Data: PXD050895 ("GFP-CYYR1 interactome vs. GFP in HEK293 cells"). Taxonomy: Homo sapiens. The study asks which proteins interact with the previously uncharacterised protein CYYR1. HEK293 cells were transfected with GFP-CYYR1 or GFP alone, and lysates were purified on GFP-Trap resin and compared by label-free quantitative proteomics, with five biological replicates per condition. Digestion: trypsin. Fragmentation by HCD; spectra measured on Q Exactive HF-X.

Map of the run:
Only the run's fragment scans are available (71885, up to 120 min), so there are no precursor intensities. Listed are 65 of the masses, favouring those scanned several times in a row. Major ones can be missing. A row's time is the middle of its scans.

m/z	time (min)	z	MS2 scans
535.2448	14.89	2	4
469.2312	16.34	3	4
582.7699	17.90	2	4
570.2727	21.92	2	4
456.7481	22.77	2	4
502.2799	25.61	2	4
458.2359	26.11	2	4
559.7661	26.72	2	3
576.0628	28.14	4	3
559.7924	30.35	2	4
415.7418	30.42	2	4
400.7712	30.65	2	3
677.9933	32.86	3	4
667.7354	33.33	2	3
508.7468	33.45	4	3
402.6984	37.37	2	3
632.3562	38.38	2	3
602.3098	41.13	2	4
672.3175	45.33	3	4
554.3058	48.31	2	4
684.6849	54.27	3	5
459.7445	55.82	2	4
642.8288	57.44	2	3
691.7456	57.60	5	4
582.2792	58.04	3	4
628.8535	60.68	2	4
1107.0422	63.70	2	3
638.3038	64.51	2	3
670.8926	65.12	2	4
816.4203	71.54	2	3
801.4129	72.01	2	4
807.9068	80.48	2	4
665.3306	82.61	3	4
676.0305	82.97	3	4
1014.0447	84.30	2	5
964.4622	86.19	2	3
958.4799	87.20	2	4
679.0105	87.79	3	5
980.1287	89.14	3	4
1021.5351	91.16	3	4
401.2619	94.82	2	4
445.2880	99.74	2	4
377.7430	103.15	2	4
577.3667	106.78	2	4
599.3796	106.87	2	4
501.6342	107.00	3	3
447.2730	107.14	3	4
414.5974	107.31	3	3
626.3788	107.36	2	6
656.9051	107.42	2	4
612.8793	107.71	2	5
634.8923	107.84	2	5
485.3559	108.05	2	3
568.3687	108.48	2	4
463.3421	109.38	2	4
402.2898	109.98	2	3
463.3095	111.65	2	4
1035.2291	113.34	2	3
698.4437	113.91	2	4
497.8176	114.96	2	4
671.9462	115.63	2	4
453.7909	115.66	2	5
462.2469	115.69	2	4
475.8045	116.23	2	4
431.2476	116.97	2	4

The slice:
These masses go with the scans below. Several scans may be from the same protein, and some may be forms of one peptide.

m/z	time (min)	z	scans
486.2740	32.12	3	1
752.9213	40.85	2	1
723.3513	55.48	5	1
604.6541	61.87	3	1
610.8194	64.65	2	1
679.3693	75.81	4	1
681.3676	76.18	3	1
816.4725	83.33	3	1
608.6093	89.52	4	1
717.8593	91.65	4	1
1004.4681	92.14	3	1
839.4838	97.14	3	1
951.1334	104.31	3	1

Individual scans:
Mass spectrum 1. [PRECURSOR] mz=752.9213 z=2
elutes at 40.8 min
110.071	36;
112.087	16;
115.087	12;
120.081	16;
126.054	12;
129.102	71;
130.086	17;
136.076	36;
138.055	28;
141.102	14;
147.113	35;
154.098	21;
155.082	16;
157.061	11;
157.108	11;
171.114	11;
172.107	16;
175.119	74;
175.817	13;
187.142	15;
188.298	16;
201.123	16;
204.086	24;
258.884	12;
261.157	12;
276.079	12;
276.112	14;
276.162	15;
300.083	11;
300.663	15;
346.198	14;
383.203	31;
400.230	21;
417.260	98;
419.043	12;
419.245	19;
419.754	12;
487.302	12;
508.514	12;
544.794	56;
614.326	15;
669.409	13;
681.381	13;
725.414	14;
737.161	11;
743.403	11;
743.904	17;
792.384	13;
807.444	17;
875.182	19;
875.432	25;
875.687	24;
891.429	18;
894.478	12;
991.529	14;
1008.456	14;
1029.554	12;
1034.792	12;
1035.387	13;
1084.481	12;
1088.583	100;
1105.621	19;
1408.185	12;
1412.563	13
Peak labels: y1 175.12, y4 400.23, y9 807.44, y10 894.48, y11 991.53, y12 1088.58, y12^2 544.79, b2 261.16, b3 417.26, b11 1105.62, y1-H2O 157.11, y4-NH3 383.20, y13-NH3^2 614.33, imm(R-NH3) 112.09, imm(F) 120.08
Putative peptide: LFRPPSPAPAAPGAR (99%)
Source protein: Threonylcarbamoyl-AMP synthase (YRDC, Q86U90)

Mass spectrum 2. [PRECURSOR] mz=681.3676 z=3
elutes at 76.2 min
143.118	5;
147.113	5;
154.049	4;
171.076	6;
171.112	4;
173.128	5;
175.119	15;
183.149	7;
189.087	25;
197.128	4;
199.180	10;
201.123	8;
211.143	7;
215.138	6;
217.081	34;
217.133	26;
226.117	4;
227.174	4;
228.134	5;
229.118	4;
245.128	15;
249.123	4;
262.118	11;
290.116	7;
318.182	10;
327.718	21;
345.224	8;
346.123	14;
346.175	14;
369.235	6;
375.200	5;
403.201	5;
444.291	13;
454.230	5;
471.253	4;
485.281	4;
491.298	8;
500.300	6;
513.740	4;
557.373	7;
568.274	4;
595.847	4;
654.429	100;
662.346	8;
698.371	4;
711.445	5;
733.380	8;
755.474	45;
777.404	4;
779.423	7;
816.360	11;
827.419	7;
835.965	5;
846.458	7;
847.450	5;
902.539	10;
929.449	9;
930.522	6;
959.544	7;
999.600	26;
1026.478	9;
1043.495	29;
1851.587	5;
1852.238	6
Peak labels: y1 175.12, y3 345.22, y4 444.29, y5 557.37, y6 654.43, y6^2 327.72, y7 755.47, y8 902.54, y9 999.60, y9^2 500.30, b2 217.08, b3 346.12, b7 816.36, b8 929.45, b9 1043.50, y7-H2O^2 369.24, y9-H2O^2 491.30, b9-NH3 1026.48, b9-NH3^2 513.74, a2 189.09, GI-CO internal 143.12, GI internal 171.11, PL-CO internal 183.15, DL-CO internal 201.12, PL internal 211.14, PF-CO internal 217.13, LN internal 228.13, DL internal 229.12, PF internal 245.13, FT internal 249.12, PFT internal 346.18, LNKD internal 471.25
Putative peptide: SEELNKDLNPFTPLVGIR (99%)
Source protein: Threonylcarbamoyl-AMP synthase (YRDC, Q86U90)

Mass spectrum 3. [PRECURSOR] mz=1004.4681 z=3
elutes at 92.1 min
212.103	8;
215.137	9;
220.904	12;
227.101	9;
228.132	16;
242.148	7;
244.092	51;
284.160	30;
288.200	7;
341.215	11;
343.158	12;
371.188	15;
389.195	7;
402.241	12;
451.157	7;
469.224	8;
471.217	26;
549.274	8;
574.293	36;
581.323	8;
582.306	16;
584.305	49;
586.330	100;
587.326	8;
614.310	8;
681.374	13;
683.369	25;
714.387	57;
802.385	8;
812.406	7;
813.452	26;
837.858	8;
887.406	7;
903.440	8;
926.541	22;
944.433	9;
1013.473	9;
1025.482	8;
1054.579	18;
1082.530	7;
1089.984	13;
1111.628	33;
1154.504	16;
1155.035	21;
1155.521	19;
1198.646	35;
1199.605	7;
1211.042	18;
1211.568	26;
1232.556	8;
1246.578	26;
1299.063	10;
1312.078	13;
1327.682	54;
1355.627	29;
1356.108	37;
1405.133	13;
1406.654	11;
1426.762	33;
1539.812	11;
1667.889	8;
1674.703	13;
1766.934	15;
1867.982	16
Peak labels: y2 288.20, y3 402.24, y5 574.29, y7 802.39, y8 903.44, y20^2 1154.50, y21^2 1211.04, y22^2 1246.58, y23^2 1312.08, y24^2 1355.63, y25^2 1405.13, b4 389.20, b9 944.43, y15-H2O 1674.70, y15-H2O^2 837.86, y16-H2O^2 887.41, y18-H2O^2 1025.48, y19-H2O^2 1089.98, b3-H2O 284.16, b4-H2O 371.19, DNI internal 343.16
Putative peptide: TTVSMALE(-h2o)EYLVCHGIP(ox)CYTLDGDNIR (30%) or TTVSMALE(-h2o)EYLVCH(ox)GIPCYTLDGDNIR (10%)
The fragments leave the site open.
Source protein: Bifunctional 3'-phosphoadenosine 5'-phosphosulfate synthase 1 (PAPSS1, O43252), if the peptide is right

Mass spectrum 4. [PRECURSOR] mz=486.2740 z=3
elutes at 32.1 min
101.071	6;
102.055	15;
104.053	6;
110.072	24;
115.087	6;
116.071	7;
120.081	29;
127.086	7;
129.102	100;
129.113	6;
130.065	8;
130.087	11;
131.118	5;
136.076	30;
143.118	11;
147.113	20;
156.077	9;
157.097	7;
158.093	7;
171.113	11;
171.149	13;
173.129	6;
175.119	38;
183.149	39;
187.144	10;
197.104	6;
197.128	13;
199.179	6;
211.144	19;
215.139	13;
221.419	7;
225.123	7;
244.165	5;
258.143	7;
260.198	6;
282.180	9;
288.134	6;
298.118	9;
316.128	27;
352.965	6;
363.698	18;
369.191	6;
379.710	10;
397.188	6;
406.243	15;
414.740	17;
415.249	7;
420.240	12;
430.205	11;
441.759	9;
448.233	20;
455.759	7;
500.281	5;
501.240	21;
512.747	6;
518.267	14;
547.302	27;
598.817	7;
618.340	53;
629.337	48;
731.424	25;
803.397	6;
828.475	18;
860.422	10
Peak labels: y1 175.12, y4 448.23, y5 547.30, y6 618.34, y7 731.42, y8 828.48, y8^2 414.74, b4 430.21, b5 501.24, b6 629.34, b7^2 363.70, b8^2 420.24, b9^2 455.76, y1-NH3 158.09, b2-NH3 197.10, PLA internal 282.18, imm(E) 102.06, imm(R) 129.11
Putative peptide: GRSEAKPLAVCLGR (99%)
Source protein: Threonylcarbamoyl-AMP synthase (YRDC, Q86U90)

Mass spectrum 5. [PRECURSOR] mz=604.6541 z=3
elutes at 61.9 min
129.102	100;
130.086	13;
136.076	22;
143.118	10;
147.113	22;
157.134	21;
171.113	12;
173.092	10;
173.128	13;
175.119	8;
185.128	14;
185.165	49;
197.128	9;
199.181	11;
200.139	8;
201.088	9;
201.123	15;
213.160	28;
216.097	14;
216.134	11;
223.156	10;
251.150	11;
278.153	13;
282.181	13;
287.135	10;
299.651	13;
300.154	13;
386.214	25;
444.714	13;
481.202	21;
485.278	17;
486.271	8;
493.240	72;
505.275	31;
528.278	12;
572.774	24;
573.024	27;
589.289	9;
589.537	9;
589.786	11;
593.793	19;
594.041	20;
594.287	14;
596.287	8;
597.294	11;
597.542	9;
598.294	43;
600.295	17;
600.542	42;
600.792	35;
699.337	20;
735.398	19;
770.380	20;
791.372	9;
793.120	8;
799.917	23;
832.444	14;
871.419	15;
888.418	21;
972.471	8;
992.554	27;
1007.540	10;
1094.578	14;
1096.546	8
Peak labels: y1 175.12, y4 386.21, y6 598.29, y6^2 299.65, y7 699.34, y8 770.38, y9 871.42, y10 972.47, b2 213.16, y12-H2O 1096.55, b3-H2O 282.18, a2 185.17, VAE internal 300.15
Putative peptide: VLSVAEVAATTATPDGGPR (90%)
Source protein: N-alpha-acetyltransferase 30 (NAA30, Q147X3)

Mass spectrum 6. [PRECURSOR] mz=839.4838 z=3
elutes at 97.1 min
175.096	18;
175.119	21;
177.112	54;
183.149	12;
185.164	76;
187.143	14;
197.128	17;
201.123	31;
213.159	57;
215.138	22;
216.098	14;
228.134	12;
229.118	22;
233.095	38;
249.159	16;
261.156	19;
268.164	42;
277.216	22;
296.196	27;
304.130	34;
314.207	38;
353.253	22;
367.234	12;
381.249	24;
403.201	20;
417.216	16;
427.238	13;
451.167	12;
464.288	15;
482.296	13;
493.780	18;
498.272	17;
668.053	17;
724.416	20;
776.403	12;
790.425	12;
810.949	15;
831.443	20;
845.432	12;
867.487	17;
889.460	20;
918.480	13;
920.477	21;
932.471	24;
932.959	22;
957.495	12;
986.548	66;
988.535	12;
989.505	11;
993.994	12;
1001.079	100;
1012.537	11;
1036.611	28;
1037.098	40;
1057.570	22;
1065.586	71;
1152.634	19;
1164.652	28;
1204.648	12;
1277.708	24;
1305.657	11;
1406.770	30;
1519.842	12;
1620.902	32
Peak labels: y2 261.16, y9 1065.59, y10 1164.65, y12 1406.77, y13 1519.84, y14 1620.90, y14^2 810.95, y15^2 867.49, y18^2 1001.08, y19^2 1036.61, y21^2 1152.63, b2 213.16, b3 314.21, b3-H2O 296.20, b4-H2O 427.24, b5-H2O 498.27, a2 185.16, PGL internal 268.16, TMA internal 304.13, PGLI internal 381.25, LTMA internal 417.22, PGLIT internal 482.30
Putative peptide: VLTMAPGLITLEIVPFRVAAYNK (99%)
Source protein: Bifunctional 3'-phosphoadenosine 5'-phosphosulfate synthase 1 (PAPSS1, O43252)

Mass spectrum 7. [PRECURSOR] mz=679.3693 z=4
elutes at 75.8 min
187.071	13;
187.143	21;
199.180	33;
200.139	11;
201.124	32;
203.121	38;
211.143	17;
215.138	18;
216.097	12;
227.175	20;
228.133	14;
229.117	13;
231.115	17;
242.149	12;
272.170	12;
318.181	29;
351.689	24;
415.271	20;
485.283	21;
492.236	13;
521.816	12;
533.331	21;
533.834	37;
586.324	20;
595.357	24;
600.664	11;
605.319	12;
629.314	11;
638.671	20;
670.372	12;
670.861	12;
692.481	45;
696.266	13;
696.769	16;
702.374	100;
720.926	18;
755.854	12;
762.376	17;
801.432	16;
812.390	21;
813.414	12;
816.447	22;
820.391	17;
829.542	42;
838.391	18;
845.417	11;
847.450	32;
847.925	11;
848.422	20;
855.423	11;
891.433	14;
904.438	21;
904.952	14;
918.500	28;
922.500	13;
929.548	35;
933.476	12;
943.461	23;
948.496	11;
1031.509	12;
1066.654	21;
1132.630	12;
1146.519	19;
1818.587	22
Peak labels: y3 492.24, y4 605.32, y5 702.37, y5^2 351.69, y6 801.43, y8 1031.51, y9 1146.52, y14^2 838.39, y16^2 943.46, y16^3 629.31, b6 692.48, b7 829.54, b7^2 415.27, b13^2 720.93, b17^3 638.67, b22^3 847.45, b17-H2O^2 948.50, LGG internal 228.13
Putative peptide: RPVLLLHPLGGWTKDDDVPLMWR (99%)
Source protein: Bifunctional 3'-phosphoadenosine 5'-phosphosulfate synthase 1 (PAPSS1, O43252)

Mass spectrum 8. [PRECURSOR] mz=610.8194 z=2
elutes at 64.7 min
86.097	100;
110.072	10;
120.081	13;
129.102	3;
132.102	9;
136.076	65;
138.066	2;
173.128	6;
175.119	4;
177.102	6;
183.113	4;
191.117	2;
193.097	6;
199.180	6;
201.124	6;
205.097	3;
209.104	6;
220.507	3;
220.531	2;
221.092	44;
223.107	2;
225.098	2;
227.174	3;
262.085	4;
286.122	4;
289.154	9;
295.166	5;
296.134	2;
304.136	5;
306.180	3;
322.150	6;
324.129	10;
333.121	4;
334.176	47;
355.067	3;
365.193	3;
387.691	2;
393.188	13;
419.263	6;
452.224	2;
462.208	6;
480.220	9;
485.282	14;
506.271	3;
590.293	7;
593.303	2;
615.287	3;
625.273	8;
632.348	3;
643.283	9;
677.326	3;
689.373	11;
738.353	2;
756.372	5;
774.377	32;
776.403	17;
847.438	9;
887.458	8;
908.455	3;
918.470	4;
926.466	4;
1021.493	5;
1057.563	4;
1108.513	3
Peak labels: y1 132.10, y2 295.17, y5 590.29, y6 677.33, y7 774.38, y7^2 387.69, y8 887.46, y10 1057.56, b2 221.09, b3 334.18, b9 926.47, y7-H2O 756.37, b9-H2O 908.46, a2 193.10, a3 306.18, LL-CO internal 199.18, HA internal 209.10, SH internal 225.10, LL internal 227.17, SHA internal 296.13, PSH internal 322.15, PSHA internal 393.19, PSHAS internal 480.22, PSHASY internal 643.28, imm(L/I) 86.10, imm(H) 110.07, imm(Y) 136.08
Putative peptide: YGLLPSHASYL (99%)
Source protein: Threonylcarbamoyl-AMP synthase (YRDC, Q86U90)

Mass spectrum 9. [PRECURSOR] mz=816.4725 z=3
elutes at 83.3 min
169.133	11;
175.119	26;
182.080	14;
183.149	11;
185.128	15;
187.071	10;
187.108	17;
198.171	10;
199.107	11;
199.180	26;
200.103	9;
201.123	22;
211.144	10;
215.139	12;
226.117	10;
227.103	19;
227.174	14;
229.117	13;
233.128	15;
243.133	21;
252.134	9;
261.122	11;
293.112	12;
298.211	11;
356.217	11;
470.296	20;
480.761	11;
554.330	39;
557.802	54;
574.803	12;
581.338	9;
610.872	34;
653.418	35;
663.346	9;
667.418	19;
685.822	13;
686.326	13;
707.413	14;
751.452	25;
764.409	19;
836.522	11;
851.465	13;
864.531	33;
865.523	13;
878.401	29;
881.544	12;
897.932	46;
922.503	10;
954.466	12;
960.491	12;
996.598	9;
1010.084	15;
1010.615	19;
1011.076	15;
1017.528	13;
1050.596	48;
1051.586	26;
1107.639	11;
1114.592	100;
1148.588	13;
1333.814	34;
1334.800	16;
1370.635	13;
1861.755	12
Peak labels: y1 175.12, y5 663.35, y6 764.41, y8^2 480.76, y9 1017.53, y10 1114.59, y10^2 557.80, b5 581.34, b7 751.45, b8 864.53, b10 1107.64, b10^2 554.33, b11^2 610.87, b12 1333.81, b12^2 667.42, y10-CH4SO 1050.60, b13-NH3^2 707.41, PGP internal 252.13, LLKD internal 470.30
Putative peptide: VRVPEGLLKDLLPGPVTLVM(ox)ER (99%)
Source protein: Threonylcarbamoyl-AMP synthase (YRDC, Q86U90)

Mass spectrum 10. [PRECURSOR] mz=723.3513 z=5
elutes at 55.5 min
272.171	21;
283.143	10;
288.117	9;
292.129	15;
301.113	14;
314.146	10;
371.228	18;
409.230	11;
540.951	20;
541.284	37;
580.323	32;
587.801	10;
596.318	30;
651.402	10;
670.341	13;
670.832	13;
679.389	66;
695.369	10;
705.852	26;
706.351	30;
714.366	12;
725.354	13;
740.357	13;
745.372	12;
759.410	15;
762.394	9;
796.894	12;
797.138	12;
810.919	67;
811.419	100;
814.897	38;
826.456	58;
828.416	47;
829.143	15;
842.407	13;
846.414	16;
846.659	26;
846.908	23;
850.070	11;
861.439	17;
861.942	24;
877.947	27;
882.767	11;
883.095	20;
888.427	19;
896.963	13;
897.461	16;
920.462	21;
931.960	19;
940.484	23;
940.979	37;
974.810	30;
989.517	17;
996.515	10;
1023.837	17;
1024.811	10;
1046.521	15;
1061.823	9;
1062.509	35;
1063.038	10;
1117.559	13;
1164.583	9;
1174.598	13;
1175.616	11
Peak labels: y6 596.32, y7 725.35, y8 888.43, y15^2 814.90, y17^2 931.96, y21^3 740.36, y25^3 882.77, y26^3 920.46, y27^3 974.81, y28^3 1023.84, y25^3+i 883.10
Putative peptide: MVAGANFYIVGRDPAGMPHPETGKDLYEPSHGAK (90%)
Source protein: Bifunctional 3'-phosphoadenosine 5'-phosphosulfate synthase 1 (PAPSS1, O43252)

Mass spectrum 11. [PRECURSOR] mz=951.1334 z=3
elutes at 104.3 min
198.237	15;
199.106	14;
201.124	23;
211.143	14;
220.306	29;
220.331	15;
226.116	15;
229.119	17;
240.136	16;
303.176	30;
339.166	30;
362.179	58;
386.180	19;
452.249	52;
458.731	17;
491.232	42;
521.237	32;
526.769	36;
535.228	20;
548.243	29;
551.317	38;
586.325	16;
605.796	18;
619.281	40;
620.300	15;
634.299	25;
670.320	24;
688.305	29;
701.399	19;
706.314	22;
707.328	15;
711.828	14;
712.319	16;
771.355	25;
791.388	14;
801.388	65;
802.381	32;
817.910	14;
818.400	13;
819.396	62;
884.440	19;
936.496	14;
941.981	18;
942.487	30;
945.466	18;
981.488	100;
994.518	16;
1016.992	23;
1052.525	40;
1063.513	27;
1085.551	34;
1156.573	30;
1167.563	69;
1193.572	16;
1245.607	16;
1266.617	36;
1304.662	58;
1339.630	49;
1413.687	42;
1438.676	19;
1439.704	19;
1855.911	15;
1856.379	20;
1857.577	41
Peak labels: y2 303.18, y4 535.23, y5 634.30, y6 771.36, y6^2 386.18, y7 884.44, y8 981.49, y9 1052.53, y9^2 526.77, y10 1167.56, y11 1266.62, y12 1413.69, y17^2 1016.99, y22^2 1245.61, b3 362.18, b5 548.24, b6 619.28, b7 706.31, b8 819.40, b9^2 458.73, b10 1063.51, b11^2 605.80, b12 1339.63, b12^2 670.32, b13 1438.68, b7-H2O 688.31, b8-H2O 801.39, b8-NH3 802.38, b11-NH3 1193.57, p-NH3^3 945.47, SL internal 201.12, LP internal 211.14, EV internal 229.12, PFFE internal 521.24
Putative peptide: (pyro)-QIHEGASLPFFEVFVDAPLHVCEQR (99%)
Source protein: Bifunctional 3'-phosphoadenosine 5'-phosphosulfate synthase 1 (PAPSS1, O43252)

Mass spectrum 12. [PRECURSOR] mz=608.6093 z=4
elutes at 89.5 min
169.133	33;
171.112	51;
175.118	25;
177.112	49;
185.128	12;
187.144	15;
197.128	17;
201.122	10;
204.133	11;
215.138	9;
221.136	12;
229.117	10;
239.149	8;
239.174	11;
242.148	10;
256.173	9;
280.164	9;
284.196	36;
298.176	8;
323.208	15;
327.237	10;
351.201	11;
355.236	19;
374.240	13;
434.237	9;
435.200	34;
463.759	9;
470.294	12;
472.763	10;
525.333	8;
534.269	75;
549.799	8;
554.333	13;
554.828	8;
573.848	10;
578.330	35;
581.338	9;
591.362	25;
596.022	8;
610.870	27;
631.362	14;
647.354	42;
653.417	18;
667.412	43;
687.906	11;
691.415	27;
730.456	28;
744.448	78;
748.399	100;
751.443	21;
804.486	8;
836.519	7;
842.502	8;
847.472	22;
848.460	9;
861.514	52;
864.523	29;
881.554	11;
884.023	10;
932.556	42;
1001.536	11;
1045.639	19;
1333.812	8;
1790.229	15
Against scan 9, the neutral mass is about 15.99 Da lighter. The peaks in common include that scan's b5, b7, b8, b10^2, b11^2, b12, b12^2 and y1. Shifted by that mass, divided by the ion's charge: that scan's y5 to 647.35, y8^2 to 472.76, y9 to 1001.54, y10^2 to 549.80.
Peak labels: y1 175.12, y3 435.20, y4 534.27, y5 647.35, y6 748.40, y7 847.47, y8^2 472.76, y9 1001.54, y10^2 549.80, b2 256.17, b5 581.34, b7 751.44, b8 864.52, b10^2 554.33, b11^2 610.87, b12 1333.81, b12^2 667.41, b14^2 744.45, b16^2 842.50, y8-H2O^2 463.76, b2-NH3 239.15, b17-H2O^2 884.02, VP-CO internal 169.13, GL internal 171.11, TL-CO internal 187.14, VP internal 197.13, VT internal 201.12, TL internal 215.14, DL internal 229.12, PVT-H2O internal 280.16, GLL internal 284.20, PVT internal 298.18, PGPV internal 351.20, LLKD internal 470.29
Putative peptide: VRVPEGLLKDLLPGPVTLVMER (99%)
Source protein: Threonylcarbamoyl-AMP synthase (YRDC, Q86U90)

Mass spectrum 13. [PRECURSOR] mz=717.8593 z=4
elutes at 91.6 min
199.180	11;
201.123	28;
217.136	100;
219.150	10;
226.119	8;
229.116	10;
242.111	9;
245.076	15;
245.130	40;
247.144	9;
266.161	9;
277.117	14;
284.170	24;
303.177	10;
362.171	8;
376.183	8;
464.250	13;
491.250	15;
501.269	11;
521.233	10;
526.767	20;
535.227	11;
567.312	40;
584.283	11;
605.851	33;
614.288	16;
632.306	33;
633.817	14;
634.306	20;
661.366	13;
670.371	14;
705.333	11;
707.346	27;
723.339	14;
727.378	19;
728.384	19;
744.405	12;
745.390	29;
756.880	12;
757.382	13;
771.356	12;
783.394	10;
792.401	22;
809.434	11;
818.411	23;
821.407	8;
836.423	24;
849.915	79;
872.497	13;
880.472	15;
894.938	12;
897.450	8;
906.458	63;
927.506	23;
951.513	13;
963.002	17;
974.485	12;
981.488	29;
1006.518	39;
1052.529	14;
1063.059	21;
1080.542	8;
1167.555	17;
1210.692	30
Relative to scan 11, the neutral mass is about 17.03 Da heavier. Recurring here: scan 11's y2, y4, y6, y8, y9, y9^2 and y10. Moved by the same mass: that scan's b7 to 723.34, b8 to 836.42, b10 to 1080.54.
Peak labels: y2 303.18, y4 535.23, y6 771.36, y8 981.49, y8^2 491.25, y9 1052.53, y9^2 526.77, y10 1167.56, y10^2 584.28, y11^2 633.82, y12^2 707.35, y13^2 756.88, y14^2 821.41, y15^2 894.94, b7 723.34, b7^2 362.17, b8 836.42, b10 1080.54, b7-H2O 705.33, b8-H2O 818.41, FEV internal 376.18, y13^2+i 757.38
Putative peptide: QIHEGASLPFFEVFVDAPLHVCEQR (99%)
Source protein: Bifunctional 3'-phosphoadenosine 5'-phosphosulfate synthase 1 (PAPSS1, O43252)
Probable co-eluting peptide: MITSAAGIISLLDEDEPQLKEFALHK [z=4] - b2 245.13, y2 284.17, b7 632.31, y6 744.41, b8 745.39, y7 872.50, y10 1210.69

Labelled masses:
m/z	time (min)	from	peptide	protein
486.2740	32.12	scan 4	GRSEAKPLAVCLGR	YRDC
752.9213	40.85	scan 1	LFRPPSPAPAAPGAR	YRDC
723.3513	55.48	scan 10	MVAGANFYIVGRDPAGMPHPETGKDLYEPSHGAK	PAPSS1
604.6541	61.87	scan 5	VLSVAEVAATTATPDGGPR	NAA30
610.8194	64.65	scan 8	YGLLPSHASYL	YRDC
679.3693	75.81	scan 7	RPVLLLHPLGGWTKDDDVPLMWR	PAPSS1
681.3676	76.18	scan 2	SEELNKDLNPFTPLVGIR	YRDC
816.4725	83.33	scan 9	VRVPEGLLKDLLPGPVTLVM(ox)ER	YRDC
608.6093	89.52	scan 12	VRVPEGLLKDLLPGPVTLVMER	YRDC
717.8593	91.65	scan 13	QIHEGASLPFFEVFVDAPLHVCEQR	PAPSS1
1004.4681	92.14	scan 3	TTVSMALE(-h2o)EYLVCHGIP(ox)CYTLDGDNIR (only a guess)	PAPSS1, if the peptide is right
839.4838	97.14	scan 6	VLTMAPGLITLEIVPFRVAAYNK	PAPSS1
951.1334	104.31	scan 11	(pyro)-QIHEGASLPFFEVFVDAPLHVCEQR	PAPSS1

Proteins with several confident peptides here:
- Scans 1, 2, 4, 8, 9 and 12: 5 peptides of Threonylcarbamoyl-AMP synthase (YRDC, Q86U90). These scans cover residues 32-46, 111-124, 134-173 and 269-279 of its 279 residues.
- Scans 6, 7, 10, 11 and 13: 4 peptides of Bifunctional 3'-phosphoadenosine 5'-phosphosulfate synthase 1 (PAPSS1, O43252). These scans cover residues 144-168, 446-468 and 511-567 of its 624 residues. Scan 3 may belong here too.